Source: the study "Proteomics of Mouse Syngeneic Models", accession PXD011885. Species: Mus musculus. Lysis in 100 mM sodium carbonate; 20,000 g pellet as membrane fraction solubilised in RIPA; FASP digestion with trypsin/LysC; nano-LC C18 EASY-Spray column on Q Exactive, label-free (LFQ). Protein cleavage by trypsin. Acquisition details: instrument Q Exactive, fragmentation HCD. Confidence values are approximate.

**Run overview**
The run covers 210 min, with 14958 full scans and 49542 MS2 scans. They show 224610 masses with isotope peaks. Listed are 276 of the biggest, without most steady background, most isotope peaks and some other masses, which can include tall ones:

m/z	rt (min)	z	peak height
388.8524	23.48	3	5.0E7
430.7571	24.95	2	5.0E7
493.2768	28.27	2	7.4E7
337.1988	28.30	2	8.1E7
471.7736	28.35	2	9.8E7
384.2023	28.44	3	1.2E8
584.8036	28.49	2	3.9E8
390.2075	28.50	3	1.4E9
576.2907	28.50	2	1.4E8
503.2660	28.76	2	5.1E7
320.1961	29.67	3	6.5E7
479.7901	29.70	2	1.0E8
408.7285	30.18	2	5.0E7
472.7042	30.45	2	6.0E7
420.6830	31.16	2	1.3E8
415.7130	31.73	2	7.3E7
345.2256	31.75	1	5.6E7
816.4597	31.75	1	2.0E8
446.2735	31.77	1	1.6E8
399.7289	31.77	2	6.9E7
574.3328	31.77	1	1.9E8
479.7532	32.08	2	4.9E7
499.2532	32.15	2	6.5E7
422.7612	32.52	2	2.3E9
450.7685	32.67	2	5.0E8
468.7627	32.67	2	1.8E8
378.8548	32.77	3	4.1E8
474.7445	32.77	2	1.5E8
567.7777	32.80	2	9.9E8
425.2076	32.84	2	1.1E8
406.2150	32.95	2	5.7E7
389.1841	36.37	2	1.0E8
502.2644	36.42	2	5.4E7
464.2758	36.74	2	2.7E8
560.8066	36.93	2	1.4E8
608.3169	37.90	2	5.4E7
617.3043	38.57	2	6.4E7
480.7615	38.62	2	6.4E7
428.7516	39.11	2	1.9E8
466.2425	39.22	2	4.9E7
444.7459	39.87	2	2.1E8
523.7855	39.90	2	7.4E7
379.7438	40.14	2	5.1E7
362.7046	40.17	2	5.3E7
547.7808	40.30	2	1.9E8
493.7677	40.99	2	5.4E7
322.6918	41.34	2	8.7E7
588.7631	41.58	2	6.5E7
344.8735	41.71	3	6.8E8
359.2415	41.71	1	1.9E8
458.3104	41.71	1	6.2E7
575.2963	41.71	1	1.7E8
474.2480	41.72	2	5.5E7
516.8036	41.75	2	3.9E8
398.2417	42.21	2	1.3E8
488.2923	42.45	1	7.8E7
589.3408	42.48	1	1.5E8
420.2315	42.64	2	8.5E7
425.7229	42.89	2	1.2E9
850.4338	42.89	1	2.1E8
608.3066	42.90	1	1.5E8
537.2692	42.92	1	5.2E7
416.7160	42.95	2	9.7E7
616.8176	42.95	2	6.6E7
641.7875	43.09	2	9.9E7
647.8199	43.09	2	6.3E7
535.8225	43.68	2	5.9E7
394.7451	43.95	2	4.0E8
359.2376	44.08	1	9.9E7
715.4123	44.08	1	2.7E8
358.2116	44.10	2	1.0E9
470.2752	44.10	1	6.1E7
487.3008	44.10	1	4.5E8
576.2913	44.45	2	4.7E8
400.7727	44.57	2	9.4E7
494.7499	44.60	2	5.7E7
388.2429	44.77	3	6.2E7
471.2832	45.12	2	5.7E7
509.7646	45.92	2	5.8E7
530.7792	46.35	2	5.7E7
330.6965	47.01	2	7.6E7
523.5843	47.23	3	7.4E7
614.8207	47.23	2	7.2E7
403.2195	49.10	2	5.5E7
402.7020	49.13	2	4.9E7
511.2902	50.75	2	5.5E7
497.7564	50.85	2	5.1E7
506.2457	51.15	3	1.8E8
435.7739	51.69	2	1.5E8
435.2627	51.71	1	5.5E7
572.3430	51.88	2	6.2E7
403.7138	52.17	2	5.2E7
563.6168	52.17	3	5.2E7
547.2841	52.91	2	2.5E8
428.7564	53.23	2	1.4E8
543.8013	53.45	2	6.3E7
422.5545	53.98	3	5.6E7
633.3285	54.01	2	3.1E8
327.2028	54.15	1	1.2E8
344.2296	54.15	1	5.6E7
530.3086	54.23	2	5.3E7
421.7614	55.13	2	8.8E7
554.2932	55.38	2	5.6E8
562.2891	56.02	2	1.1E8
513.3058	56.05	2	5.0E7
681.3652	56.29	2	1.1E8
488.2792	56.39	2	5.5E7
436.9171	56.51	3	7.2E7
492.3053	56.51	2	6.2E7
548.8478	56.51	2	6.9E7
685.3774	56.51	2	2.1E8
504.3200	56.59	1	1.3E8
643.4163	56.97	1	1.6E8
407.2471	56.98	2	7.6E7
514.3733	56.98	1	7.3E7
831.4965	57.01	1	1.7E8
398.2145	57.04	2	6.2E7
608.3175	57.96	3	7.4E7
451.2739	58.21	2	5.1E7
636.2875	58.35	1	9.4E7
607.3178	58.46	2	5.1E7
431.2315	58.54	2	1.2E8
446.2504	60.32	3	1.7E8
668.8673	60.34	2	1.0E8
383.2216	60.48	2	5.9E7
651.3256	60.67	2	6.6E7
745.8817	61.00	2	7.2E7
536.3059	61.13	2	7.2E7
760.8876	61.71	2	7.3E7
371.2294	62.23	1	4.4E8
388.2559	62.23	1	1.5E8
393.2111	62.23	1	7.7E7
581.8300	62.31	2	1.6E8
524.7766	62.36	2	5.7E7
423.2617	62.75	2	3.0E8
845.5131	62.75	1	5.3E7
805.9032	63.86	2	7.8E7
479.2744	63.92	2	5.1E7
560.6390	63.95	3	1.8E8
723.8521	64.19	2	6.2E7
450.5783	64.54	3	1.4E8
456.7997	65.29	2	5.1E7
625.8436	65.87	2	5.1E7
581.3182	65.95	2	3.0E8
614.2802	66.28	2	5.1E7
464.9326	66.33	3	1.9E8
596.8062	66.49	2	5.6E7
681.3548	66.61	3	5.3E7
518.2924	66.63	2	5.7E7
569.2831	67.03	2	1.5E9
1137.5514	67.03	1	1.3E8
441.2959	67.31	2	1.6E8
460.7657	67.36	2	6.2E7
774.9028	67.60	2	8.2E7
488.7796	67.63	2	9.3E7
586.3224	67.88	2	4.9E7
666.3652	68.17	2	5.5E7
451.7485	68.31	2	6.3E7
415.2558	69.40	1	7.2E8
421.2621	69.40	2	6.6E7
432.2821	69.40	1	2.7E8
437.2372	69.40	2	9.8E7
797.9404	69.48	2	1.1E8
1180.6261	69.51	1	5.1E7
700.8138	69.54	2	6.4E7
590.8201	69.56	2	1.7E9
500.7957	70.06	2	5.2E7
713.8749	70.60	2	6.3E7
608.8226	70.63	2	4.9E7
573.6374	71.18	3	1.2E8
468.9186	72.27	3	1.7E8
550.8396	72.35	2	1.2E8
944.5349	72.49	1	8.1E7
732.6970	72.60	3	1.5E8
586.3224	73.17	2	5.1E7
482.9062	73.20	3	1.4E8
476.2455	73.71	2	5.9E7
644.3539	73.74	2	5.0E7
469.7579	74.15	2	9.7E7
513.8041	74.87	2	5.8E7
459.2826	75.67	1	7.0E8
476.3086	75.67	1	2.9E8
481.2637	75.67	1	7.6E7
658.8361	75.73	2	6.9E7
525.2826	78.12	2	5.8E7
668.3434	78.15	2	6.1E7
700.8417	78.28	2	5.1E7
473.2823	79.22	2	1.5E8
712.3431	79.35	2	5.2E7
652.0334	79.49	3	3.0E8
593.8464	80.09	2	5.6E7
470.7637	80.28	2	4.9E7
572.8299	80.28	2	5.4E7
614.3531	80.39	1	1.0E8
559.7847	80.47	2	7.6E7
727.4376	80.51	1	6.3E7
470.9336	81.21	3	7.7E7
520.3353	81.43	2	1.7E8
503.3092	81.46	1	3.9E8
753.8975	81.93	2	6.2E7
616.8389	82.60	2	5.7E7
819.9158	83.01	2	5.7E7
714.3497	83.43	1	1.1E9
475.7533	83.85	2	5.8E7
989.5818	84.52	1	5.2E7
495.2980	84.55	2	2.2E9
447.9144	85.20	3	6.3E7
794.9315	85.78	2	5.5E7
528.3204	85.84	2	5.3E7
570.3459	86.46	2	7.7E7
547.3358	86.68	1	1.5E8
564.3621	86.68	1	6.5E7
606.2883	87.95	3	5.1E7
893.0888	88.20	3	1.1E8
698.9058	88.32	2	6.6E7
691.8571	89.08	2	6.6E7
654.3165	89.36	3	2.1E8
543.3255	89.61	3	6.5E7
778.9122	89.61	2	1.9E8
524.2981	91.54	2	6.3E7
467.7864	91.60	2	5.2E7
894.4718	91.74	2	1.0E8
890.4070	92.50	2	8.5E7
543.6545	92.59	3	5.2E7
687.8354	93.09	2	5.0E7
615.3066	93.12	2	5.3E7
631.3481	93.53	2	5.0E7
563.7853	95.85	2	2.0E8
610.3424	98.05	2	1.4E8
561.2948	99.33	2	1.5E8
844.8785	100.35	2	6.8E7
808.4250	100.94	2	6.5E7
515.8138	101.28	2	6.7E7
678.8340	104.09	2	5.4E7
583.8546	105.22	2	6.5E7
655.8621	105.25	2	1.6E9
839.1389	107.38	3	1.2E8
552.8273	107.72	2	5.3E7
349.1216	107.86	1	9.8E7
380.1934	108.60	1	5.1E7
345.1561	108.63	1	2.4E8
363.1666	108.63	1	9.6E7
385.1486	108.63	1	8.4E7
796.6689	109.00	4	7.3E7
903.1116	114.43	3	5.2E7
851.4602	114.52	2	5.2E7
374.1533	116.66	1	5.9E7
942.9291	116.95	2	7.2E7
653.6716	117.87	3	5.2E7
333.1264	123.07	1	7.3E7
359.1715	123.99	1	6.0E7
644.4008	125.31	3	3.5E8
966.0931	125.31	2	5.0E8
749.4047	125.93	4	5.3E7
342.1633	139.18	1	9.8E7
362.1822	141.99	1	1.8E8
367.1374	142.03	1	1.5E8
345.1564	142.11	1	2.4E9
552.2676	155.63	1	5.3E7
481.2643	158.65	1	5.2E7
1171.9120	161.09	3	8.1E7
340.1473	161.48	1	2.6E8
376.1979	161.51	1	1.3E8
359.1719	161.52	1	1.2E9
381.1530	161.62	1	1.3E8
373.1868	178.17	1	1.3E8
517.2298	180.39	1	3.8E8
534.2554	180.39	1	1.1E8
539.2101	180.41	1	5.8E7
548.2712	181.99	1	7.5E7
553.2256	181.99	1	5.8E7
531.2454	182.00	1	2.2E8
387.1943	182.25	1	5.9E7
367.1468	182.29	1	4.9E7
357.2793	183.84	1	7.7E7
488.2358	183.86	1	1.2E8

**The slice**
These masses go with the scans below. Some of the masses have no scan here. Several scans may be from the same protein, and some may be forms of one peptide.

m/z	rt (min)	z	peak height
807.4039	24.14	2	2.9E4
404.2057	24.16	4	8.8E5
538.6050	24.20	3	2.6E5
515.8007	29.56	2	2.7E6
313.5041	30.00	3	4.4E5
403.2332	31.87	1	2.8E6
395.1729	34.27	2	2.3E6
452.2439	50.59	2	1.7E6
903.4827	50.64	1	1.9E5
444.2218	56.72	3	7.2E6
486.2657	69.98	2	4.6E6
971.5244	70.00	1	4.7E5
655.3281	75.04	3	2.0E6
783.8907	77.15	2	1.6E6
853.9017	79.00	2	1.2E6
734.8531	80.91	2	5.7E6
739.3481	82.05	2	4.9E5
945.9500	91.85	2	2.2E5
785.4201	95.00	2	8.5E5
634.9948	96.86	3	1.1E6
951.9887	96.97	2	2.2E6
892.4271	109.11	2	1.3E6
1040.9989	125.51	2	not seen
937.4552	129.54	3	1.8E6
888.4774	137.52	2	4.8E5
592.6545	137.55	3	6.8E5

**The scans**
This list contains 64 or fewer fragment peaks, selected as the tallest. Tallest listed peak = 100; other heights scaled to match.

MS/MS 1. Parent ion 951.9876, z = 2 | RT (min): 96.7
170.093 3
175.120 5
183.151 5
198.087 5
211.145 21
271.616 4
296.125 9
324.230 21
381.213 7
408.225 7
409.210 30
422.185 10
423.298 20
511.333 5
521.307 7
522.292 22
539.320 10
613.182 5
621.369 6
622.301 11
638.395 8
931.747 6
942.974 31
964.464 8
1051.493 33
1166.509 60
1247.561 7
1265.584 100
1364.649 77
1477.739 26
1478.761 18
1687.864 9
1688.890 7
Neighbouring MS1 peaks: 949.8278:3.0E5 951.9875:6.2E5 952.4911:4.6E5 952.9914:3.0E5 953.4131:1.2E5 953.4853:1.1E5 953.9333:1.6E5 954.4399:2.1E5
Suggested sequence: QSPLLVVDSNEVSLSC[Carbamidomethyl]R
Estimated confidence: 99%
Lower-ranked matches: n/a
From: T-cell-specific surface glycoprotein CD28 (Cd28, P31041)
Peak annotations:
170.093 3 ?
175.120 5 y1+
183.151 5 internal PL-CO
198.087 5 b2-H2O+
211.145 21 internal PL
271.616 4 ?
296.125 9 b3-NH3+
324.230 21 internal PLL
381.213 7 ?
408.225 7 b4-H2O+
409.210 30 b4-NH3+
422.185 10 y3+
423.298 20 internal PLLV
511.333 5 ?
521.307 7 b5-H2O+
522.292 22 b5-NH3+
539.320 10 b5+
613.182 5 ?
621.369 6 b6-NH3+
622.301 11 y5+
638.395 8 b6+
931.747 6 ?
942.974 31 precursor-H2O++
964.464 8 y8+
1051.493 33 y9+
1166.509 60 y10+
1247.561 7 y11-H2O+
1265.584 100 y11+
1364.649 77 y12+
1477.739 26 y13+
1478.761 18 ?
1687.864 9 y15+
1688.890 7 ?

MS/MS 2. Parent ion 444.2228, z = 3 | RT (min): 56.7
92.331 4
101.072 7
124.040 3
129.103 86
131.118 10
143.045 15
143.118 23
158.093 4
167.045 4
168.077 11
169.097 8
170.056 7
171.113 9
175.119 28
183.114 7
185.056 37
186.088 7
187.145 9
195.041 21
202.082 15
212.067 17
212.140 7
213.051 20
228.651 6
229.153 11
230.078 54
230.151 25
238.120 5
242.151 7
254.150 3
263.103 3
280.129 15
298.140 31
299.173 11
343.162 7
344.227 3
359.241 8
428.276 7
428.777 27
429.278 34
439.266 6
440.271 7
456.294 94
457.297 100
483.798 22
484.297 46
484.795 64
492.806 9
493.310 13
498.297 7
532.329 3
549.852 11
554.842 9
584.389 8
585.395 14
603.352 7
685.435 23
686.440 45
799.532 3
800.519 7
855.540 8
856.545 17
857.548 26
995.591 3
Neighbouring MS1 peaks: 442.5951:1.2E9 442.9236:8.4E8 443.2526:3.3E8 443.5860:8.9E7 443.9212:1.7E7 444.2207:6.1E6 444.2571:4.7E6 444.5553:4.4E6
Suggested sequence: unidentified

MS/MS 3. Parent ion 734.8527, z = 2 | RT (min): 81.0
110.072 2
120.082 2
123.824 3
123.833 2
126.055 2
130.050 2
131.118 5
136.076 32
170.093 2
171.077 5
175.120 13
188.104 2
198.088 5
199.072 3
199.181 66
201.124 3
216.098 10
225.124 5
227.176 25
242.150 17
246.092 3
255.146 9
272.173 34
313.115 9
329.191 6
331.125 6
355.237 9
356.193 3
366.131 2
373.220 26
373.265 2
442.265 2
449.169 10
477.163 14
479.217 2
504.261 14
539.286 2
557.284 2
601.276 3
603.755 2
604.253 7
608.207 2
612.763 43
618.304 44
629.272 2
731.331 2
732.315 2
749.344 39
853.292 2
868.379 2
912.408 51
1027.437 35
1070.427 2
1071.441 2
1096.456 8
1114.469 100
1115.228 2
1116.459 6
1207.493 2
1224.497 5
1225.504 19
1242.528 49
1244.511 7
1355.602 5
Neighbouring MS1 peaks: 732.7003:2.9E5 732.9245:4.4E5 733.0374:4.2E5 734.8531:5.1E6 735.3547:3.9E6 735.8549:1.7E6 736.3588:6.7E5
Suggested sequence: LLQSDYMNMTPR
Estimated confidence: 99%
Lower-ranked matches: n/a
From: T-cell-specific surface glycoprotein CD28 (Cd28, P31041)
Peak annotations:
110.072 2 ?
120.082 2 ?
123.824 3 ?
123.833 2 ?
126.055 2 ?
130.050 2 ?
131.118 5 ?
136.076 32 Imm-Y
170.093 2 ?
171.077 5 ?
175.120 13 y1+
188.104 2 internal QS-CO
198.088 5 internal QS-H2O
199.072 3 ?
199.181 66 a2+
201.124 3 ?
216.098 10 internal QS
225.124 5 ?
227.176 25 b2+
242.150 17 internal LQ
246.092 3 internal MN
255.146 9 y2-NH3+
272.173 34 y2+
313.115 9 internal QSD-H2O
329.191 6 ?
331.125 6 internal QSD
355.237 9 b3+
356.193 3 y3-NH3+
366.131 2 internal SDY
373.220 26 y3+
373.265 2 ?
442.265 2 b4+
449.169 10 ?
477.163 14 ?
479.217 2 ?
504.261 14 y4+
539.286 2 b5-H2O+
557.284 2 ?
601.276 3 y5-NH3+
603.755 2 ?
604.253 7 ?
608.207 2 ?
612.763 43 y10-H2O++
618.304 44 y5+
629.272 2 ?
731.331 2 y6-H2O+
732.315 2 y6-NH3+
749.344 39 y6+
853.292 2 ?
868.379 2 ?
912.408 51 y7+
1027.437 35 y8+
1070.427 2 ?
1071.441 2 ?
1096.456 8 y9-H2O+
1114.469 100 y9+
1115.228 2 ?
1116.459 6 ?
1207.493 2 ?
1224.497 5 ?
1225.504 19 y10-NH3+
1242.528 49 y10+
1244.511 7 ?
1355.602 5 y11+

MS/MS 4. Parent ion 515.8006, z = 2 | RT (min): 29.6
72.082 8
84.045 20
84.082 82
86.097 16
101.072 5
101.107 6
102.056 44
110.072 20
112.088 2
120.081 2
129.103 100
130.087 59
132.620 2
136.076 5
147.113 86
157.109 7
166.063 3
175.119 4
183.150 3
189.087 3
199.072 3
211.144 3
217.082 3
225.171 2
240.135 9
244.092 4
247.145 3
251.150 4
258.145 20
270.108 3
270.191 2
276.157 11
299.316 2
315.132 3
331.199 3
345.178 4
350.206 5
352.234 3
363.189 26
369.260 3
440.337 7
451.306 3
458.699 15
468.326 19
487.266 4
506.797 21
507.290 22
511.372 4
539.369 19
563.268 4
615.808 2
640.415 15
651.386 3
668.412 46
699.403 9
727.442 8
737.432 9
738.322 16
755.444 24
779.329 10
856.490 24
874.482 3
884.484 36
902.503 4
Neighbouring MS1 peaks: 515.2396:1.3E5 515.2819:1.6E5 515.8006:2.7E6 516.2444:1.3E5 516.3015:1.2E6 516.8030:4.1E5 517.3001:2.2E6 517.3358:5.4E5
Suggested sequence: RLVVAESEK
Estimated confidence: 99%
Lower-ranked matches: n/a
From: Nuclear mitotic apparatus protein 1 (Numa1, E9Q7G0)
Peak annotations:
72.082 8 Imm-V
84.045 20 Imm-E-H2O
84.082 82 Imm-K-NH3
86.097 16 Imm-L/I
101.072 5 ?
101.107 6 Imm-K
102.056 44 Imm-E
110.072 20 ?
112.088 2 Imm-R-NH3
120.081 2 ?
129.103 100 y1-H2O+
130.087 59 y1-NH3+
132.620 2 ?
136.076 5 ?
147.113 86 y1+
157.109 7 ?
166.063 3 ?
175.119 4 ?
183.150 3 ?
189.087 3 internal ES-CO
199.072 3 internal ES-H2O
211.144 3 ?
217.082 3 internal ES
225.171 2 ?
240.135 9 ?
244.092 4 ?
247.145 3 ?
251.150 4 ?
258.145 20 y2-H2O+
270.108 3 ?
270.191 2 b2+
276.157 11 y2+
299.316 2 ?
315.132 3 ?
331.199 3 ?
345.178 4 y3-H2O+
350.206 5 ?
352.234 3 b3-NH3+
363.189 26 y3+
369.260 3 b3+
440.337 7 a4+
451.306 3 b4-NH3+
458.699 15 ?
468.326 19 b4+
487.266 4 ?
506.797 21 precursor-H2O++
507.290 22 precursor-NH3++
511.372 4 a5+
539.369 19 b5+
563.268 4 y5+
615.808 2 ?
640.415 15 a6+
651.386 3 b6-NH3+
668.412 46 b6+
699.403 9 ?
727.442 8 ?
737.432 9 b7-H2O+
738.322 16 ?
755.444 24 b7+
779.329 10 ?
856.490 24 y8-H2O+
874.482 3 y8+
884.484 36 b8+
902.503 4 ?

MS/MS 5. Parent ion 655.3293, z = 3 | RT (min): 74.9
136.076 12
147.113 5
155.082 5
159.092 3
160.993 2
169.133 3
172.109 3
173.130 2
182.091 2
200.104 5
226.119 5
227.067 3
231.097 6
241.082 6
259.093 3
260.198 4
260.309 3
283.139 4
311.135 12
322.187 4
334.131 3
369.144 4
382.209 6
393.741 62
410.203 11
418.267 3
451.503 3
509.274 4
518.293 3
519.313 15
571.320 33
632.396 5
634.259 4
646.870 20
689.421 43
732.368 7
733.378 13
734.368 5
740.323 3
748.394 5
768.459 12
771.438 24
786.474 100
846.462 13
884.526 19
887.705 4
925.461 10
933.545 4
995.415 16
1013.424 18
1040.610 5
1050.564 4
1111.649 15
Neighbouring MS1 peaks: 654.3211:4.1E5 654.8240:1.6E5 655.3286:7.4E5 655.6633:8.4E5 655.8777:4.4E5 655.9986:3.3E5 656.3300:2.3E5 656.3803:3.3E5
Suggested sequence: EEQNKEDGTFPGLTGTLK
Estimated confidence: 99%
Lower-ranked matches: n/a
From: Caspase-1 (Casp1, P29452)
Peak annotations:
136.076 12 ?
147.113 5 y1+
155.082 5 internal PG
159.092 3 ?
160.993 2 ?
169.133 3 ?
172.109 3 ?
173.130 2 ?
182.091 2 ?
200.104 5 ?
226.119 5 ?
227.067 3 ?
231.097 6 a2+
241.082 6 b2-H2O+
259.093 3 b2+
260.198 4 y2+
260.309 3 ?
283.139 4 ?
311.135 12 ?
322.187 4 ?
334.131 3 ?
369.144 4 b3-H2O+
382.209 6 ?
393.741 62 y8++
410.203 11 ?
418.267 3 y4+
451.503 3 ?
509.274 4 ?
518.293 3 ?
519.313 15 y5+
571.320 33 ?
632.396 5 y6+
634.259 4 ?
646.870 20 ?
689.421 43 y7+
732.368 7 ?
733.378 13 ?
734.368 5 ?
740.323 3 b6-H2O+
748.394 5 ?
768.459 12 y8-H2O+
771.438 24 ?
786.474 100 y8+
846.462 13 ?
884.526 19 ?
887.705 4 ?
925.461 10 ?
933.545 4 y9+
995.415 16 ?
1013.424 18 b9-H2O+
1040.610 5 ?
1050.564 4 ?
1111.649 15 ?
Probable second peptide in the scan: QAAGVISLPVGGNK, 2+, precursor 655.88. Ions: 200.104 (b2+), 571.320 (y6+), 771.438 (y8+), 884.526 (y9+), 1040.610 (y11+), 1111.649 (y12+)

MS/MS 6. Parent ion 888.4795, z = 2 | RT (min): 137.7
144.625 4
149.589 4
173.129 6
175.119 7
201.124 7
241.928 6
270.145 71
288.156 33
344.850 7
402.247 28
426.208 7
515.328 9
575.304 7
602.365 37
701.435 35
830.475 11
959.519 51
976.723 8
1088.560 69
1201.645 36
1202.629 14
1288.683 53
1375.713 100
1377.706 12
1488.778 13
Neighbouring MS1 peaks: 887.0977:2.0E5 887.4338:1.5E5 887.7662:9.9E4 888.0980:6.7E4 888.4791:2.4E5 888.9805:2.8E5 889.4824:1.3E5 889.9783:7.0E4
Suggested sequence: SSLISSLEEEVSILNR
Estimated confidence: 99%
Lower-ranked matches: n/a
From: Nuclear mitotic apparatus protein 1 (Numa1, E9Q7G0)
Peak annotations:
144.625 4 ?
149.589 4 ?
173.129 6 internal SL-CO
175.119 7 y1+
201.124 7 internal SL
241.928 6 ?
270.145 71 b3-H2O+
288.156 33 b3+
344.850 7 ?
402.247 28 y3+
426.208 7 ?
515.328 9 y4+
575.304 7 b6+
602.365 37 y5+
701.435 35 y6+
830.475 11 y7+
959.519 51 y8+
976.723 8 ?
1088.560 69 y9+
1201.645 36 y10+
1202.629 14 ?
1288.683 53 y11+
1375.713 100 y12+
1377.706 12 ?
1488.778 13 y13+

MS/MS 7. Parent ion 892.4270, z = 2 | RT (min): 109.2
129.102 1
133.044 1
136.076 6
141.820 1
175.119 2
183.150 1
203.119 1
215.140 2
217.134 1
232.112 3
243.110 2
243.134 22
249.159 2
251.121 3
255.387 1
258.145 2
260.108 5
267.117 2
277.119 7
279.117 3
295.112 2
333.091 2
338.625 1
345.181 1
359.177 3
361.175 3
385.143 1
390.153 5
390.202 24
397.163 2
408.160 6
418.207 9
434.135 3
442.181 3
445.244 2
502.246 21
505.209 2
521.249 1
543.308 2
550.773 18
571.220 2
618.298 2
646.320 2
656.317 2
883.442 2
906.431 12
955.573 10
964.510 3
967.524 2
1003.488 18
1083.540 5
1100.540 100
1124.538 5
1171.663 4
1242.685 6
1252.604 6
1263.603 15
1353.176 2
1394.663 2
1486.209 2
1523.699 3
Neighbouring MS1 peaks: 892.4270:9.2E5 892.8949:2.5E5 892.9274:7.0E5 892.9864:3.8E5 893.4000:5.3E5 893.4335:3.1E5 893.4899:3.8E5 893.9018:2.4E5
Suggested sequence: IEFMYPPPYLDNER
Estimated confidence: 99%
Lower-ranked matches: n/a
From: T-cell-specific surface glycoprotein CD28 (Cd28, P31041)
Peak annotations:
129.102 1 ?
133.044 1 ?
136.076 6 Imm-Y
141.820 1 ?
175.119 2 y1+
183.150 1 ?
203.119 1 ?
215.140 2 a2+
217.134 1 ?
232.112 3 ?
243.110 2 ?
243.134 22 b2+
249.159 2 ?
251.121 3 internal FM-CO
255.387 1 ?
258.145 2 ?
260.108 5 ?
267.117 2 internal MY-CO
277.119 7 internal EF
279.117 3 internal FM
295.112 2 internal MY
333.091 2 ?
338.625 1 ?
345.181 1 ?
359.177 3 ?
361.175 3 ?
385.143 1 ?
390.153 5 ?
390.202 24 b3+
397.163 2 ?
408.160 6 internal EFM
418.207 9 y3+
434.135 3 ?
442.181 3 internal FMY
445.244 2 ?
502.246 21 y8++
505.209 2 ?
521.249 1 b4+
543.308 2 ?
550.773 18 y9++
571.220 2 internal EFMY
618.298 2 ?
646.320 2 y5+
656.317 2 ?
883.442 2 ?
906.431 12 y7+
955.573 10 ?
964.510 3 ?
967.524 2 ?
1003.488 18 y8+
1083.540 5 ?
1100.540 100 y9+
1124.538 5 ?
1171.663 4 ?
1242.685 6 ?
1252.604 6 ?
1263.603 15 y10+
1353.176 2 ?
1394.663 2 ?
1486.209 2 ?
1523.699 3 y12-H2O+

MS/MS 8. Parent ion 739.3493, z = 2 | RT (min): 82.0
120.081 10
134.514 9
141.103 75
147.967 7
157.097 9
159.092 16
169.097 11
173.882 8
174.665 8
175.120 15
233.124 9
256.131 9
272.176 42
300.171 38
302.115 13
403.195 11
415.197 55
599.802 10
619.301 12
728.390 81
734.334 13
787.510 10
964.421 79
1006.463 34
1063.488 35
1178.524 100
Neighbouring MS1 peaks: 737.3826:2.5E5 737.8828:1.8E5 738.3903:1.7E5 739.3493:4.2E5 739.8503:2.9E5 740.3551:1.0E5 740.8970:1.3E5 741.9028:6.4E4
Suggested sequence: LWDVTEDEVSER
Estimated confidence: 99%
Lower-ranked matches: n/a
From: Protein odr-4 homolog (Odr4, Q4PJX1)
Peak annotations:
120.081 10 ?
134.514 9 ?
141.103 75 ?
147.967 7 ?
157.097 9 ?
159.092 16 Imm-W
169.097 11 ?
173.882 8 ?
174.665 8 ?
175.120 15 y1+
233.124 9 ?
256.131 9 ?
272.176 42 a2+
300.171 38 b2+
302.115 13 internal WD
403.195 11 ?
415.197 55 b3+
599.802 10 ?
619.301 12 y5+
728.390 81 ?
734.334 13 y6+
787.510 10 ?
964.421 79 y8+
1006.463 34 ?
1063.488 35 y9+
1178.524 100 y10+

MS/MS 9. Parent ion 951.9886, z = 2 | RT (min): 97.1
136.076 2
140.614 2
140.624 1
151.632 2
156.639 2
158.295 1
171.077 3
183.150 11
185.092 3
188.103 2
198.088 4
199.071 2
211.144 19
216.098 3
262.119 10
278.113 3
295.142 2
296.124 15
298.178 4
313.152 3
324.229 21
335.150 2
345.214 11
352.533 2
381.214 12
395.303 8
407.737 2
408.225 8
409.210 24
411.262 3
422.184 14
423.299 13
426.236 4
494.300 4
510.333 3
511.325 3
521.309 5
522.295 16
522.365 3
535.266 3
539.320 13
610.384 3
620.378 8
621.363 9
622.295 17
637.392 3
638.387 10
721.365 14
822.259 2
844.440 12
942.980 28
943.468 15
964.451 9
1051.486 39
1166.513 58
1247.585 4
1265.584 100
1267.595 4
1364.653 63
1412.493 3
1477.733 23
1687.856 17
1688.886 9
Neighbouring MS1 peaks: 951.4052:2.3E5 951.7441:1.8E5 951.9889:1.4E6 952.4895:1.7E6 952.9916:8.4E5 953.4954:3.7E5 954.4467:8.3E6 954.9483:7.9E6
Same precursor as scan 1 and at about the same time. Shared peaks include that scan's y5+, y8+, y9+, y10+, y11+, y12+, y13+ and y15+.
Suggested sequence: QSPLLVVDSNEVSLSC[Carbamidomethyl]R
Estimated confidence: 99%
Lower-ranked matches: n/a
From: T-cell-specific surface glycoprotein CD28 (Cd28, P31041)
Peak annotations:
136.076 2 ?
140.614 2 ?
140.624 1 ?
151.632 2 ?
156.639 2 ?
158.295 1 ?
171.077 3 ?
183.150 11 internal PL-CO
185.092 3 internal SP
188.103 2 a2+
198.088 4 b2-H2O+
199.071 2 b2-NH3+
211.144 19 internal PL
216.098 3 b2+
262.119 10 ?
278.113 3 ?
295.142 2 b3-H2O+
296.124 15 b3-NH3+
298.178 4 internal SPL
313.152 3 b3+
324.229 21 internal PLL
335.150 2 y2+
345.214 11 ?
352.533 2 ?
381.214 12 ?
395.303 8 ?
407.737 2 ?
408.225 8 b4-H2O+
409.210 24 b4-NH3+
411.262 3 internal SPLL
422.184 14 y3+
423.299 13 internal PLLV
426.236 4 b4+
494.300 4 ?
510.333 3 ?
511.325 3 a5+
521.309 5 b5-H2O+
522.295 16 b5-NH3+
522.365 3 internal PLLVV
535.266 3 y4+
539.320 13 b5+
610.384 3 ?
620.378 8 b6-H2O+
621.363 9 b6-NH3+
622.295 17 y5+
637.392 3 internal PLLVVD
638.387 10 b6+
721.365 14 y6+
822.259 2 ?
844.440 12 y15++
942.980 28 precursor-H2O++
943.468 15 precursor-NH3++
964.451 9 y8+
1051.486 39 y9+
1166.513 58 y10+
1247.585 4 y11-H2O+
1265.584 100 y11+
1267.595 4 ?
1364.653 63 y12+
1412.493 3 ?
1477.733 23 y13+
1687.856 17 y15+
1688.886 9 ?

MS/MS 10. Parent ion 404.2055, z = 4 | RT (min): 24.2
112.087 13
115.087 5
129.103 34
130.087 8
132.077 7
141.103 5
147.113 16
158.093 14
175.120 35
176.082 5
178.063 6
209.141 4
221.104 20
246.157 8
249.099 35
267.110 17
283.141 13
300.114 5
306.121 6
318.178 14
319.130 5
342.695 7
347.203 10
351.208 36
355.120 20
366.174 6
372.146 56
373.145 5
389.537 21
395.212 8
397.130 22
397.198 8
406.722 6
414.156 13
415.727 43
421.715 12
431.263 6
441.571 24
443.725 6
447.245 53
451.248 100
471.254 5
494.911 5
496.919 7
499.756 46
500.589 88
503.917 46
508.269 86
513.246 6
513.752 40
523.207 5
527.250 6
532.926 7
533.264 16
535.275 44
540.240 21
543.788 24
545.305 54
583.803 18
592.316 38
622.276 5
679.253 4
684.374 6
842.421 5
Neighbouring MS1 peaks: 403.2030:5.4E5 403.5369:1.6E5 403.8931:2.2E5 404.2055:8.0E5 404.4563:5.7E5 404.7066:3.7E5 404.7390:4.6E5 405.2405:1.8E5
Suggested sequence: NC[Carbamidomethyl]RPANAERPTTAR
Estimated confidence: 99%
Lower-ranked matches: n/a
From: U3 small nucleolar RNA-associated protein 18 homolog (Utp18, Q5SSI6)
Peak annotations:
112.087 13 Imm-R-NH3
115.087 5 ?
129.103 34 ?
130.087 8 ?
132.077 7 ?
141.103 5 ?
147.113 16 ?
158.093 14 y1-NH3+
175.120 35 y1+
176.082 5 ?
178.063 6 ?
209.141 4 ?
221.104 20 ?
246.157 8 y2+
249.099 35 ?
267.110 17 ?
283.141 13 internal PAN
300.114 5 ?
306.121 6 ?
318.178 14 ?
319.130 5 ?
342.695 7 y6-NH3++
347.203 10 y3+
351.208 36 y6++
355.120 20 ?
366.174 6 ?
372.146 56 ?
373.145 5 ?
389.537 21 ?
395.212 8 y11+++
397.130 22 ?
397.198 8 ?
406.722 6 y7-H2O++
414.156 13 b3-NH3+
415.727 43 y7++
421.715 12 ?
431.263 6 ?
441.571 24 ?
443.725 6 ?
447.245 53 y12+++
451.248 100 y8++
471.254 5 ?
494.911 5 ?
496.919 7 ?
499.756 46 y9-NH3++
500.589 88 y13+++
503.917 46 ?
508.269 86 y9++
513.246 6 ?
513.752 40 ?
523.207 5 ?
527.250 6 ?
532.926 7 ?
533.264 16 ?
535.275 44 y10-NH3++
540.240 21 ?
543.788 24 y10++
545.305 54 y5+
583.803 18 y11-NH3++
592.316 38 y11++
622.276 5 ?
679.253 4 ?
684.374 6 ?
842.421 5 ?

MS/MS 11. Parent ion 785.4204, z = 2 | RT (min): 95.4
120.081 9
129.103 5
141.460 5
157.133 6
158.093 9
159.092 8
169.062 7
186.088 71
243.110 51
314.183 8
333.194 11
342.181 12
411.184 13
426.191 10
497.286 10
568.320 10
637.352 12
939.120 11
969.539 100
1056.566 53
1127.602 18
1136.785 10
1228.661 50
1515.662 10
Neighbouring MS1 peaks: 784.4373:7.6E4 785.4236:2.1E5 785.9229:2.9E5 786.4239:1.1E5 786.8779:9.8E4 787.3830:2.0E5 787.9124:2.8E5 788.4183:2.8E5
Suggested sequence: NAGVTASPPTDLIWK
Estimated confidence: 99%
Lower-ranked matches: n/a
From: Lamin-B1 (Lmnb1, P14733)
Peak annotations:
120.081 9 ?
129.103 5 y1-H2O+
141.460 5 ?
157.133 6 ?
158.093 9 a2+
159.092 8 Imm-W
169.062 7 b2-NH3+
186.088 71 b2+
243.110 51 b3+
314.183 8 a4+
333.194 11 y2+
342.181 12 b4+
411.184 13 ?
426.191 10 b5-NH3+
497.286 10 ?
568.320 10 ?
637.352 12 ?
939.120 11 ?
969.539 100 y8+
1056.566 53 y9+
1127.602 18 y10+
1136.785 10 ?
1228.661 50 y11+
1515.662 10 ?

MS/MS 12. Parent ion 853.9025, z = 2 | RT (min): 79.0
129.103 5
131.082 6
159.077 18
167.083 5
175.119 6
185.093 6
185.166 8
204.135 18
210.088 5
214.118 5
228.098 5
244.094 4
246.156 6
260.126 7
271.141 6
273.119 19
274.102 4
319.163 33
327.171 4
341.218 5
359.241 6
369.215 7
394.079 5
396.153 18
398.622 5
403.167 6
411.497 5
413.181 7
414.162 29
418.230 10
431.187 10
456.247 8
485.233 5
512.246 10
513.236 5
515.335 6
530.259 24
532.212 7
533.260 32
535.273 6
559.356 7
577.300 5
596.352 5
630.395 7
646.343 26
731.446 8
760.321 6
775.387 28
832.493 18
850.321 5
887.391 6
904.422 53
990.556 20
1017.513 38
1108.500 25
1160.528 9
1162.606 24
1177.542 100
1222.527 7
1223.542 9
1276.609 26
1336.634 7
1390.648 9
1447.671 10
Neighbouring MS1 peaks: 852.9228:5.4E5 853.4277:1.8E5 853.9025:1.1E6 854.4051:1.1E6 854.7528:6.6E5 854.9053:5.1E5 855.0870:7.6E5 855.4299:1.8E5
Suggested sequence: SATGNVC[Carbamidomethyl]IEEIDVDGK
Estimated confidence: 99%
Lower-ranked matches: n/a
From: Lamin-B1 (Lmnb1, P14733)
Peak annotations:
129.103 5 y1-H2O+
131.082 6 a2+
159.077 18 b2+
167.083 5 ?
175.119 6 ?
185.093 6 ?
185.166 8 ?
204.135 18 y2+
210.088 5 ?
214.118 5 internal NV
228.098 5 ?
244.094 4 ?
246.156 6 ?
260.126 7 b3+
271.141 6 internal GNV
273.119 19 internal TGN
274.102 4 ?
319.163 33 y3+
327.171 4 ?
341.218 5 ?
359.241 6 ?
369.215 7 ?
394.079 5 ?
396.153 18 ?
398.622 5 ?
403.167 6 internal C[Carbamidomethyl]IE
411.497 5 ?
413.181 7 b5-H2O+
414.162 29 b5-NH3+
418.230 10 y4+
431.187 10 b5+
456.247 8 ?
485.233 5 ?
512.246 10 b6-H2O+
513.236 5 b6-NH3+
515.335 6 ?
530.259 24 b6+
532.212 7 internal C[Carbamidomethyl]IEE
533.260 32 y5+
535.273 6 ?
559.356 7 ?
577.300 5 ?
596.352 5 ?
630.395 7 ?
646.343 26 y6+
731.446 8 ?
760.321 6 ?
775.387 28 y7+
832.493 18 ?
850.321 5 ?
887.391 6 y8-NH3+
904.422 53 y8+
990.556 20 ?
1017.513 38 y9+
1108.500 25 ?
1160.528 9 y10-NH3+
1162.606 24 ?
1177.542 100 y10+
1222.527 7 ?
1223.542 9 ?
1276.609 26 y11+
1336.634 7 ?
1390.648 9 y12+
1447.671 10 y13+

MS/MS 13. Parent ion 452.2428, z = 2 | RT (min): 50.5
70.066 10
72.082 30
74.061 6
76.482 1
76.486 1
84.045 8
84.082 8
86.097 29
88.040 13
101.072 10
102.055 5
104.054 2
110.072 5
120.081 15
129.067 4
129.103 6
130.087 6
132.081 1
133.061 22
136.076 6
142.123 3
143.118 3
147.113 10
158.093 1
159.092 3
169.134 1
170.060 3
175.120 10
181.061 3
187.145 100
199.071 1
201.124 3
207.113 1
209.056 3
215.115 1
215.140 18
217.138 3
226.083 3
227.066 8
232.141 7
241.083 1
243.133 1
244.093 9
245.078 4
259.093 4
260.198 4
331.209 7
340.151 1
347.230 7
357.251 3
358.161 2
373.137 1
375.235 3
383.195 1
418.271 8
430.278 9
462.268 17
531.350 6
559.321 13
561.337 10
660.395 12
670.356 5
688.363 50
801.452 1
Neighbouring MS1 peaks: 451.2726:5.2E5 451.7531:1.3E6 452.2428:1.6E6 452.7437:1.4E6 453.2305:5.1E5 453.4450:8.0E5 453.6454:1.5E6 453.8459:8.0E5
Suggested sequence: DQELASLK
Estimated confidence: 90%
Lower-ranked matches: n/a
From: Nuclear mitotic apparatus protein 1 (Numa1, E9Q7G0)
Peak annotations:
70.066 10 ?
72.082 30 ?
74.061 6 ?
76.482 1 ?
76.486 1 ?
84.045 8 Imm-E-H2O
84.082 8 Imm-K-NH3
86.097 29 Imm-L/I
88.040 13 a1+
101.072 10 Imm-Q
102.055 5 Imm-E
104.054 2 ?
110.072 5 ?
120.081 15 ?
129.067 4 ?
129.103 6 y1-H2O+
130.087 6 y1-NH3+
132.081 1 ?
133.061 22 ?
136.076 6 ?
142.123 3 ?
143.118 3 ?
147.113 10 y1+
158.093 1 ?
159.092 3 ?
169.134 1 ?
170.060 3 ?
175.120 10 ?
181.061 3 ?
187.145 100 ?
199.071 1 ?
201.124 3 y4-NH3++
207.113 1 ?
209.056 3 ?
215.115 1 ?
215.140 18 ?
217.138 3 ?
226.083 3 b2-H2O+
227.066 8 b2-NH3+
232.141 7 ?
241.083 1 ?
243.133 1 ?
244.093 9 b2+
245.078 4 ?
259.093 4 ?
260.198 4 y2+
331.209 7 ?
340.151 1 ?
347.230 7 y3+
357.251 3 ?
358.161 2 ?
373.137 1 b3+
375.235 3 ?
383.195 1 ?
418.271 8 y4+
430.278 9 ?
462.268 17 ?
531.350 6 y5+
559.321 13 ?
561.337 10 ?
660.395 12 y6+
670.356 5 ?
688.363 50 ?
801.452 1 ?

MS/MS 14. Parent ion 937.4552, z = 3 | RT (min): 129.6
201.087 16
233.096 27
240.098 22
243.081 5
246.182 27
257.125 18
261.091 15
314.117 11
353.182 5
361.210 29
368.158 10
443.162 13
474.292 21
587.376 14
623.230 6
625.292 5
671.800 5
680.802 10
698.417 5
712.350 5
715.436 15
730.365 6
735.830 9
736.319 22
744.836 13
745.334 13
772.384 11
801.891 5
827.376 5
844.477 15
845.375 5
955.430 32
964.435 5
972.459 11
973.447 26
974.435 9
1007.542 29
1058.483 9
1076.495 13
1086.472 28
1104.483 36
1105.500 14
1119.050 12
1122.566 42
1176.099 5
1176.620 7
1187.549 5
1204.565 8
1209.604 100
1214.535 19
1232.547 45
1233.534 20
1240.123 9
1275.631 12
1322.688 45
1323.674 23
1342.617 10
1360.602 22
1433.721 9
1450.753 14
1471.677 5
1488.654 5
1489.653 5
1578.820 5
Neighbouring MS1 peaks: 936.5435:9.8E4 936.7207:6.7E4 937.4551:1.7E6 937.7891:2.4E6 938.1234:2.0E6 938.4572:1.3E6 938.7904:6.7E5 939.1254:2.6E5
Suggested sequence: EMAEIRDQMQQQLSDYEQLLDVK
Estimated confidence: 99%
Lower-ranked matches: n/a
From: Lamin-B1 (Lmnb1, P14733)
Peak annotations:
201.087 16 internal AE
233.096 27 a2+
240.098 22 ?
243.081 5 b2-H2O+
246.182 27 y2+
257.125 18 internal QQ
261.091 15 b2+
314.117 11 b3-H2O+
353.182 5 ?
361.210 29 y3+
368.158 10 ?
443.162 13 b4-H2O+
474.292 21 y4+
587.376 14 y5+
623.230 6 ?
625.292 5 ?
671.800 5 b11-H2O++
680.802 10 b11++
698.417 5 y6-NH3+
712.350 5 b6-H2O+
715.436 15 y6+
730.365 6 b6+
735.830 9 b12-H2O++
736.319 22 b12-NH3++
744.836 13 b12++
745.334 13 b12++ 13C
772.384 11 ?
801.891 5 ?
827.376 5 b7-H2O+
844.477 15 y7+
845.375 5 b7+
955.430 32 b8-H2O+
964.435 5 ?
972.459 11 ?
973.447 26 b8+
974.435 9 ?
1007.542 29 y8+
1058.483 9 ?
1076.495 13 a9+
1086.472 28 b9-H2O+
1104.483 36 b9+
1105.500 14 ?
1119.050 12 y18++
1122.566 42 y9+
1176.099 5 ?
1176.620 7 ?
1187.549 5 ?
1204.565 8 ?
1209.604 100 y10+
1214.535 19 b10-H2O+
1232.547 45 b10+
1233.534 20 ?
1240.123 9 y20++
1275.631 12 y21++
1322.688 45 y11+
1323.674 23 ?
1342.617 10 ?
1360.602 22 b11+
1433.721 9 y12-NH3+
1450.753 14 y12+
1471.677 5 ?
1488.654 5 b12+
1489.653 5 b12+ 13C
1578.820 5 y13+

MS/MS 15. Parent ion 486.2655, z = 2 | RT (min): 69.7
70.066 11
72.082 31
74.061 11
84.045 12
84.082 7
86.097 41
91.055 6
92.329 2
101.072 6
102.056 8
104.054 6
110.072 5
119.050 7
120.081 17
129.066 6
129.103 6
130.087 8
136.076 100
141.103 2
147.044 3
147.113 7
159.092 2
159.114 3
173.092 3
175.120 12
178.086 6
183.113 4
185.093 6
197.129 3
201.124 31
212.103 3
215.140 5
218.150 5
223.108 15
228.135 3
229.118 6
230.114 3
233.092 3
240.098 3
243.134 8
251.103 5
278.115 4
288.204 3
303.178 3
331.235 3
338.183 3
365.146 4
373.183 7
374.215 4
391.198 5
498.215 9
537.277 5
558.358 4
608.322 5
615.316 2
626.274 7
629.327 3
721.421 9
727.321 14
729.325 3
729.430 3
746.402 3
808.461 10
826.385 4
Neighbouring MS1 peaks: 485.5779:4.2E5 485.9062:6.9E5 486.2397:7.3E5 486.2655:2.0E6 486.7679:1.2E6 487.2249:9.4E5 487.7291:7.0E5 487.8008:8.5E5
Suggested sequence: YSYNLLAK
Estimated confidence: 99%
Lower-ranked matches: n/a
From: T-cell-specific surface glycoprotein CD28 (Cd28, P31041)
Peak annotations:
70.066 11 ?
72.082 31 ?
74.061 11 ?
84.045 12 ?
84.082 7 Imm-K-NH3
86.097 41 Imm-L/I
91.055 6 ?
92.329 2 ?
101.072 6 ?
102.056 8 ?
104.054 6 ?
110.072 5 ?
119.050 7 ?
120.081 17 ?
129.066 6 ?
129.103 6 y1-H2O+
130.087 8 y1-NH3+
136.076 100 Imm-Y
141.103 2 ?
147.044 3 ?
147.113 7 y1+
159.092 2 ?
159.114 3 ?
173.092 3 ?
175.120 12 ?
178.086 6 ?
183.113 4 ?
185.093 6 ?
197.129 3 ?
201.124 31 y2-NH3+
212.103 3 ?
215.140 5 ?
218.150 5 y2+
223.108 15 a2+
228.135 3 internal NL
229.118 6 ?
230.114 3 ?
233.092 3 b2-H2O+
240.098 3 ?
243.134 8 ?
251.103 5 b2+
278.115 4 internal YN
288.204 3 ?
303.178 3 ?
331.235 3 y3+
338.183 3 ?
365.146 4 internal SYN
373.183 7 ?
374.215 4 ?
391.198 5 internal YNL
498.215 9 ?
537.277 5 ?
558.358 4 y5+
608.322 5 ?
615.316 2 ?
626.274 7 ?
629.327 3 ?
721.421 9 y6+
727.321 14 ?
729.325 3 ?
729.430 3 ?
746.402 3 ?
808.461 10 y7+
826.385 4 ?

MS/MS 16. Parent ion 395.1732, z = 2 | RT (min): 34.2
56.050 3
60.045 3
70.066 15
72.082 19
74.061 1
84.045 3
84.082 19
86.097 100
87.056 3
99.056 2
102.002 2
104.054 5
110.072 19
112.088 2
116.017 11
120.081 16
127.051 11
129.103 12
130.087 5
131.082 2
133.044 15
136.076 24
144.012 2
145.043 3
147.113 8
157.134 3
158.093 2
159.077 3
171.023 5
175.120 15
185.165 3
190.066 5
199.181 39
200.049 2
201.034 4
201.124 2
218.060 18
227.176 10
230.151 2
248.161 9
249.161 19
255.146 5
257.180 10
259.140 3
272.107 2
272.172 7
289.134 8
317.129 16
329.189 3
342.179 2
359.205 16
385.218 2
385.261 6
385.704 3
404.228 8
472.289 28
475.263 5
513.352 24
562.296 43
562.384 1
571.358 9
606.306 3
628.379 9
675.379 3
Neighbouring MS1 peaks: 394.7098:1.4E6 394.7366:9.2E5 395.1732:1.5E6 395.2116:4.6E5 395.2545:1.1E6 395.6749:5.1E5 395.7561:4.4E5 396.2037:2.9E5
Suggested sequence: unknown

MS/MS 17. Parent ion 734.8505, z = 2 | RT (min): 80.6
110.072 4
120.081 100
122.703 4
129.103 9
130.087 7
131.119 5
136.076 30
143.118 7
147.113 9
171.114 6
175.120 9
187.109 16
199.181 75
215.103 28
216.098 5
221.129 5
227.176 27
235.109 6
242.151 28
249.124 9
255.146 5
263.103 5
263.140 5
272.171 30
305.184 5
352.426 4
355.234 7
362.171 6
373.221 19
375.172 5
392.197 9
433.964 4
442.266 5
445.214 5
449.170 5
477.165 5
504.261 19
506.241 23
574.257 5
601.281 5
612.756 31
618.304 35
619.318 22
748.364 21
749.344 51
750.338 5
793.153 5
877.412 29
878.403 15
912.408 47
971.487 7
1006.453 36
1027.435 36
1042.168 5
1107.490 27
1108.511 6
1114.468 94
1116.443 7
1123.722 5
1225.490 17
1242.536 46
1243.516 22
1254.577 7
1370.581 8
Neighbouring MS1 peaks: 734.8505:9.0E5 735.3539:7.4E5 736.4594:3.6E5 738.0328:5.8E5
The same precursor as scan 3 and at about the same time. The peaks in common include scan 3's y3+, y4+, y5+, y6+, y7+, y8+, y9+ and y10+.
Suggested sequence: LLQSDYMNMTPR
Estimated confidence: 99%
Lower-ranked matches: n/a
From: T-cell-specific surface glycoprotein CD28 (Cd28, P31041)
Peak annotations:
110.072 4 ?
120.081 100 ?
122.703 4 ?
129.103 9 ?
130.087 7 ?
131.119 5 ?
136.076 30 Imm-Y
143.118 7 ?
147.113 9 ?
171.114 6 ?
175.120 9 y1+
187.109 16 ?
199.181 75 a2+
215.103 28 ?
216.098 5 internal QS
221.129 5 ?
227.176 27 b2+
235.109 6 ?
242.151 28 internal LQ
249.124 9 ?
255.146 5 y2-NH3+
263.103 5 ?
263.140 5 ?
272.171 30 y2+
305.184 5 ?
352.426 4 ?
355.234 7 b3+
362.171 6 ?
373.221 19 y3+
375.172 5 y6++
392.197 9 ?
433.964 4 ?
442.266 5 b4+
445.214 5 ?
449.170 5 ?
477.165 5 ?
504.261 19 y4+
506.241 23 ?
574.257 5 ?
601.281 5 y5-NH3+
612.756 31 y10-H2O++
618.304 35 y5+
619.318 22 ?
748.364 21 ?
749.344 51 y6+
750.338 5 ?
793.153 5 ?
877.412 29 ?
878.403 15 ?
912.408 47 y7+
971.487 7 ?
1006.453 36 ?
1027.435 36 y8+
1042.168 5 ?
1107.490 27 ?
1108.511 6 ?
1114.468 94 y9+
1116.443 7 ?
1123.722 5 ?
1225.490 17 y10-NH3+
1242.536 46 y10+
1243.516 22 ?
1254.577 7 ?
1370.581 8 ?

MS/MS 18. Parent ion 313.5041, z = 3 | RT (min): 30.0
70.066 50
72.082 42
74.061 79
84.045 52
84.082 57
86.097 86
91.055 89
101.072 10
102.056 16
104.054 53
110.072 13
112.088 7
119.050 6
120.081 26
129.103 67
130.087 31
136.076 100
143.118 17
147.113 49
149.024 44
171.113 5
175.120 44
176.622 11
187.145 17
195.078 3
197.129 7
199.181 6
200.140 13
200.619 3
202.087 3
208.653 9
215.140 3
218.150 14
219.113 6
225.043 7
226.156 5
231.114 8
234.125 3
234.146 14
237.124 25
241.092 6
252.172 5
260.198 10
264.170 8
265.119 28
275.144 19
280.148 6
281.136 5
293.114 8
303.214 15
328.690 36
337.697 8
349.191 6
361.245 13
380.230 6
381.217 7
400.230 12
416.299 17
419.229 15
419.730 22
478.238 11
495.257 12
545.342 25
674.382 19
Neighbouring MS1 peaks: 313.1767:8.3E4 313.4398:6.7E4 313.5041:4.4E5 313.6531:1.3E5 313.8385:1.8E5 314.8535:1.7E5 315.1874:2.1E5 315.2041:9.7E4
Suggested sequence: TYEELKR
Estimated confidence: 99%
Lower-ranked matches: n/a
From: Protein sel-1 homolog 1 (Sel1l, Q9Z2G6)
Peak annotations:
70.066 50 ?
72.082 42 ?
74.061 79 a1+
84.045 52 Imm-E-H2O
84.082 57 Imm-K-NH3
86.097 86 Imm-L/I
91.055 89 ?
101.072 10 ?
102.056 16 Imm-E
104.054 53 ?
110.072 13 ?
112.088 7 Imm-R-NH3
119.050 6 ?
120.081 26 ?
129.103 67 ?
130.087 31 ?
136.076 100 Imm-Y
143.118 17 ?
147.113 49 ?
149.024 44 ?
171.113 5 ?
175.120 44 y1+
176.622 11 ?
187.145 17 ?
195.078 3 ?
197.129 7 ?
199.181 6 ?
200.140 13 y3-NH3++
200.619 3 ?
202.087 3 ?
208.653 9 y3++
215.140 3 ?
218.150 14 ?
219.113 6 ?
225.043 7 ?
226.156 5 ?
231.114 8 ?
234.125 3 ?
234.146 14 ?
237.124 25 a2+
241.092 6 ?
252.172 5 ?
260.198 10 ?
264.170 8 y4-H2O++
265.119 28 b2+
275.144 19 ?
280.148 6 ?
281.136 5 ?
293.114 8 ?
303.214 15 y2+
328.690 36 y5-H2O++
337.697 8 y5++
349.191 6 ?
361.245 13 ?
380.230 6 ?
381.217 7 ?
400.230 12 ?
416.299 17 y3+
419.229 15 y6++
419.730 22 ?
478.238 11 ?
495.257 12 ?
545.342 25 y4+
674.382 19 y5+

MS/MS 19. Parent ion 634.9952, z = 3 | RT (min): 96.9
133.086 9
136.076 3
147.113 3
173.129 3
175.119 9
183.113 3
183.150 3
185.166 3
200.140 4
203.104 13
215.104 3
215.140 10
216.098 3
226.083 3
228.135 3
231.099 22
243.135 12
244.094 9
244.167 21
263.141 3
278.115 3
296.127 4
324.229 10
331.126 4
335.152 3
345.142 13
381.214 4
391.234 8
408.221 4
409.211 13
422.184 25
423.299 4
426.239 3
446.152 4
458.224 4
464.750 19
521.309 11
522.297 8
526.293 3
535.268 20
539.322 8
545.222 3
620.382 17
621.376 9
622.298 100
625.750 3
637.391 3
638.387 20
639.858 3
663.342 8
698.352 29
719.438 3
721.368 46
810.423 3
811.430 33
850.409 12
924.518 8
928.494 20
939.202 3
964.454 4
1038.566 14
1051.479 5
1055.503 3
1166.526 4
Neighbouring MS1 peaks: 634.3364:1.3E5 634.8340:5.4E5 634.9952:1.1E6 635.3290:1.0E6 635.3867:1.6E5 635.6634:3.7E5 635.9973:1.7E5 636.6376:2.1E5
Same neutral mass as scan 9, at another charge and at about the same time. The peaks in common include scan 9's y2+, y3+, y4+, y5+, y6+, y8+, y9+ and y10+.
Suggested sequence: QSPLLVVDSNEVSLSC[Carbamidomethyl]R
Estimated confidence: 99%
Lower-ranked matches: n/a
From: T-cell-specific surface glycoprotein CD28 (Cd28, P31041)
Peak annotations:
133.086 9 ?
136.076 3 ?
147.113 3 ?
173.129 3 ?
175.119 9 y1+
183.113 3 ?
183.150 3 ?
185.166 3 ?
200.140 4 ?
203.104 13 ?
215.104 3 internal VD
215.140 10 ?
216.098 3 b2+
226.083 3 internal NE-H2O
228.135 3 ?
231.099 22 ?
243.135 12 ?
244.094 9 internal NE
244.167 21 ?
263.141 3 ?
278.115 3 ?
296.127 4 b3-NH3+
324.229 10 internal PLL
331.126 4 internal SNE
335.152 3 y2+
345.142 13 ?
381.214 4 ?
391.234 8 ?
408.221 4 b4-H2O+
409.211 13 b4-NH3+
422.184 25 y3+
423.299 4 internal PLLV
426.239 3 b4+
446.152 4 internal DSNE
458.224 4 ?
464.750 19 ?
521.309 11 b5-H2O+
522.297 8 b5-NH3+
526.293 3 ?
535.268 20 y4+
539.322 8 b5+
545.222 3 ?
620.382 17 b6-H2O+
621.376 9 ?
622.298 100 y5+
625.750 3 ?
637.391 3 internal PLLVVD
638.387 20 b6+
639.858 3 ?
663.342 8 ?
698.352 29 ?
719.438 3 b7-H2O+
721.368 46 y6+
810.423 3 ?
811.430 33 ?
850.409 12 y7+
924.518 8 ?
928.494 20 ?
939.202 3 ?
964.454 4 y8+
1038.566 14 ?
1051.479 5 y9+
1055.503 3 ?
1166.526 4 y10+
Probable second peptide in the scan: TENLLGSYFPK, 2+, precursor 634.83. Ions: 147.113 (y1+), 231.099 (b2+), 244.167 (y2+), 345.142 (b3+), 391.234 (y3+), 458.224 (b4+), 698.352 (y6+), 924.518 (y8+), 1038.566 (y9+)

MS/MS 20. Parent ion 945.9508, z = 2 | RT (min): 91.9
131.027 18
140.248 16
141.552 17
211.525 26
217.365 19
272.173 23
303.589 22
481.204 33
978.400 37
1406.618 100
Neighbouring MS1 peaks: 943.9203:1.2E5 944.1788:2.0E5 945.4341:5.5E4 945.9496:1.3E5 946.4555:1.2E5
Suggested sequence: AGLGSVSLDLC[Carbamidomethyl]SGDTGEPR
Estimated confidence: 60%
Lower-ranked matches: n/a
From: eEF1A lysine and N-terminal methyltransferase (Mettl13, Q91YR5), if the peptide is right
Peak annotations:
131.027 18 ?
140.248 16 ?
141.552 17 ?
211.525 26 ?
217.365 19 ?
272.173 23 y2+
303.589 22 ?
481.204 33 ?
978.400 37 y9+
1406.618 100 y13+

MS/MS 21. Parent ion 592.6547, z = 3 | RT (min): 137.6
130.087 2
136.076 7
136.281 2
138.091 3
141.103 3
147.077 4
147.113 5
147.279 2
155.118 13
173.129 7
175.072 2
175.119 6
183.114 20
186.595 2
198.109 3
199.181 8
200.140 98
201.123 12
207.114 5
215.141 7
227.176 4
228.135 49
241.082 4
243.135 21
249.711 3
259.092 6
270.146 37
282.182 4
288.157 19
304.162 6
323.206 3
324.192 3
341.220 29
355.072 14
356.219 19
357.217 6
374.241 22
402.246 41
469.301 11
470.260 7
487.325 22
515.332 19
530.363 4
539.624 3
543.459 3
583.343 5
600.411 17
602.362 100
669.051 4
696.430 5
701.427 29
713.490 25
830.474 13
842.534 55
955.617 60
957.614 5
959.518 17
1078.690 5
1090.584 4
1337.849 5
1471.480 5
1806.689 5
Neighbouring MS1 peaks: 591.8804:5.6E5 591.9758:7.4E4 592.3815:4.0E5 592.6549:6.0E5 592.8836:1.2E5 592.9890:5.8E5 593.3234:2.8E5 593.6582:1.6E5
Same neutral mass as scan 6, in a different charge state and at about the same time. Shared peaks include scan 6's b3+, y1+, y3+, y4+, y5+, y6+, y7+ and y8+.
Suggested sequence: SSLISSLEEEVSILNR
Estimated confidence: 99%
Lower-ranked matches: n/a
From: Nuclear mitotic apparatus protein 1 (Numa1, E9Q7G0)
Peak annotations:
130.087 2 ?
136.076 7 ?
136.281 2 ?
138.091 3 ?
141.103 3 ?
147.077 4 a2+
147.113 5 ?
147.279 2 ?
155.118 13 ?
173.129 7 ?
175.072 2 b2+
175.119 6 y1+
183.114 20 ?
186.595 2 ?
198.109 3 ?
199.181 8 ?
200.140 98 ?
201.123 12 ?
207.114 5 ?
215.141 7 ?
227.176 4 ?
228.135 49 ?
241.082 4 ?
243.135 21 ?
249.711 3 ?
259.092 6 ?
270.146 37 b3-H2O+
282.182 4 ?
288.157 19 b3+
304.162 6 ?
323.206 3 ?
324.192 3 ?
341.220 29 internal ILN
355.072 14 ?
356.219 19 ?
357.217 6 ?
374.241 22 ?
402.246 41 y3+
469.301 11 ?
470.260 7 b5-H2O+
487.325 22 ?
515.332 19 y4+
530.363 4 ?
539.624 3 ?
543.459 3 ?
583.343 5 ?
600.411 17 ?
602.362 100 y5+
669.051 4 ?
696.430 5 ?
701.427 29 y6+
713.490 25 ?
830.474 13 y7+
842.534 55 ?
955.617 60 ?
957.614 5 ?
959.518 17 y8+
1078.690 5 ?
1090.584 4 ?
1337.849 5 ?
1471.480 5 ?
1806.689 5 ?

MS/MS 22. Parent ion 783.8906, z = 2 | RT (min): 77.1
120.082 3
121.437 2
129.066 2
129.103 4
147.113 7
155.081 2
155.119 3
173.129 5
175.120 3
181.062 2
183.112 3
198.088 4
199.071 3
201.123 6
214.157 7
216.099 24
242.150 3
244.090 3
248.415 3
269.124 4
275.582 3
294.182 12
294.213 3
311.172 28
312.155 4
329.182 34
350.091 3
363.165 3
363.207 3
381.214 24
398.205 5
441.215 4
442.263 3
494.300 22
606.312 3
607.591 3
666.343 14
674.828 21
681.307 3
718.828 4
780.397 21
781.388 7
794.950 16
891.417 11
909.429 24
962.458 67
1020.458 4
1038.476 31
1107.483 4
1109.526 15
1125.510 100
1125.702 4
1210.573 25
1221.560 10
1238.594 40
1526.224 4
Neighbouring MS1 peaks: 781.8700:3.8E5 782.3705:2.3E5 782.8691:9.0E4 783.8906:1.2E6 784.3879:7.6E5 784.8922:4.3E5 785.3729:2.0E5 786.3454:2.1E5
Suggested sequence: ISQLSEENGDLSFK
Estimated confidence: 99%
Lower-ranked matches: n/a
From: Nuclear mitotic apparatus protein 1 (Numa1, E9Q7G0)
Peak annotations:
120.082 3 Imm-F
121.437 2 ?
129.066 2 ?
129.103 4 y1-H2O+
147.113 7 y1+
155.081 2 ?
155.119 3 ?
173.129 5 a2+
175.120 3 ?
181.062 2 ?
183.112 3 b2-H2O+
198.088 4 internal SQ-H2O
199.071 3 ?
201.123 6 b2+
214.157 7 internal QL-CO
216.099 24 internal SQ
242.150 3 internal QL
244.090 3 ?
248.415 3 ?
269.124 4 ?
275.582 3 ?
294.182 12 y2+
294.213 3 ?
311.172 28 b3-H2O+
312.155 4 b3-NH3+
329.182 34 b3+
350.091 3 ?
363.165 3 ?
363.207 3 y3-H2O+
381.214 24 y3+
398.205 5 ?
441.215 4 ?
442.263 3 b4+
494.300 22 y4+
606.312 3 ?
607.591 3 ?
666.343 14 y6+
674.828 21 y12-H2O++
681.307 3 ?
718.828 4 y13-NH3++
780.397 21 y7+
781.388 7 ?
794.950 16 ?
891.417 11 y8-H2O+
909.429 24 y8+
962.458 67 ?
1020.458 4 y9-H2O+
1038.476 31 y9+
1107.483 4 y10-H2O+
1109.526 15 ?
1125.510 100 y10+
1125.702 4 ?
1210.573 25 ?
1221.560 10 y11-NH3+
1238.594 40 y11+
1526.224 4 ?

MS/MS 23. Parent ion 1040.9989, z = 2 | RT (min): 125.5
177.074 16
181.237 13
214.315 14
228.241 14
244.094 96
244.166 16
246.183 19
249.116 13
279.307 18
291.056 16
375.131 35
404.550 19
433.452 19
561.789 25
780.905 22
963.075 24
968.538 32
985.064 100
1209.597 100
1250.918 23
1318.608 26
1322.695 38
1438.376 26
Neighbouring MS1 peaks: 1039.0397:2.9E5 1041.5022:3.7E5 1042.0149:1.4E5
Compared with scan 14, this peptide measures about 729.36 Da lighter. Shared peaks include that scan's y2+, y10+ and y11+. Moved by the same mass: that scan's b8+ to 244.094 (b2+ here), b9+ to 375.131 (b3+ here).
Suggested sequence: DQMQQQLSDYEQLLDVK
Estimated confidence: 90%
Lower-ranked matches: n/a
From: Lamin-B1 (Lmnb1, P14733)
Peak annotations:
177.074 16 ?
181.237 13 ?
214.315 14 ?
228.241 14 ?
244.094 96 b2+
244.166 16 ?
246.183 19 y2+
249.116 13 ?
279.307 18 ?
291.056 16 ?
375.131 35 b3+
404.550 19 ?
433.452 19 ?
561.789 25 y9++
780.905 22 y13-H2O++
963.075 24 ?
968.538 32 ?
985.064 100 ?
1209.597 100 y10+
1250.918 23 ?
1318.608 26 ?
1322.695 38 y11+
1438.376 26 ?

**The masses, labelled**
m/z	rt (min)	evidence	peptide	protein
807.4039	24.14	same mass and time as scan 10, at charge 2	NC[Carbamidomethyl]RPANAERPTTAR	Utp18
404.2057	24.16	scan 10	NC[Carbamidomethyl]RPANAERPTTAR	Utp18
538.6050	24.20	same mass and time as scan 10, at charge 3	NC[Carbamidomethyl]RPANAERPTTAR	Utp18
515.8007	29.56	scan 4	RLVVAESEK	Numa1
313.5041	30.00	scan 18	TYEELKR	Sel1l
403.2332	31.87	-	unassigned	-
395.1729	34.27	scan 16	unassigned	-
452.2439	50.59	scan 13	DQELASLK	Numa1
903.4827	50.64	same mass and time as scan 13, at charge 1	DQELASLK	Numa1
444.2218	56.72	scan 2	unassigned	-
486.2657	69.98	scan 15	YSYNLLAK	Cd28
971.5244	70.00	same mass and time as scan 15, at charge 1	YSYNLLAK	Cd28
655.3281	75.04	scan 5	EEQNKEDGTFPGLTGTLK	Casp1
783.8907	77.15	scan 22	ISQLSEENGDLSFK	Numa1
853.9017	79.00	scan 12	SATGNVC[Carbamidomethyl]IEEIDVDGK	Lmnb1
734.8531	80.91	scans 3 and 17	LLQSDYMNMTPR	Cd28
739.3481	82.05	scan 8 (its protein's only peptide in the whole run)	LWDVTEDEVSER	Odr4 (rests on one peptide)
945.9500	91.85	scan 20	AGLGSVSLDLC[Carbamidomethyl]SGDTGEPR (uncertain)	Mettl13, if the peptide is right
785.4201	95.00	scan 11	NAGVTASPPTDLIWK	Lmnb1
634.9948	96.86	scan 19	QSPLLVVDSNEVSLSC[Carbamidomethyl]R	Cd28
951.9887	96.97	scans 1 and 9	QSPLLVVDSNEVSLSC[Carbamidomethyl]R	Cd28
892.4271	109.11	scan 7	IEFMYPPPYLDNER	Cd28
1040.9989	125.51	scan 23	DQMQQQLSDYEQLLDVK	Lmnb1
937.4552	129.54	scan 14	EMAEIRDQMQQQLSDYEQLLDVK	Lmnb1
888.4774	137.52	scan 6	SSLISSLEEEVSILNR	Numa1
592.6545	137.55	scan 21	SSLISSLEEEVSILNR	Numa1

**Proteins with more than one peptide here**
- Scans 1, 3, 7, 9, 15, 17 and 19: 4 peptides of T-cell-specific surface glycoprotein CD28 (Cd28, P31041). These scans cover residues 26-50, 115-128 and 184-195 of its 218 residues.
- Scans 4, 6, 13, 21 and 22: 4 peptides of Nuclear mitotic apparatus protein 1 (Numa1, E9Q7G0). These scans cover residues 311-324, 512-519, 1220-1235 and 1249-1257 of its 2094 residues.
- Scans 11, 12, 14 and 23: 4 peptides of Lamin-B1 (Lmnb1, P14733). These scans cover residues 346-368, 438-453 and 503-517 of its 588 residues.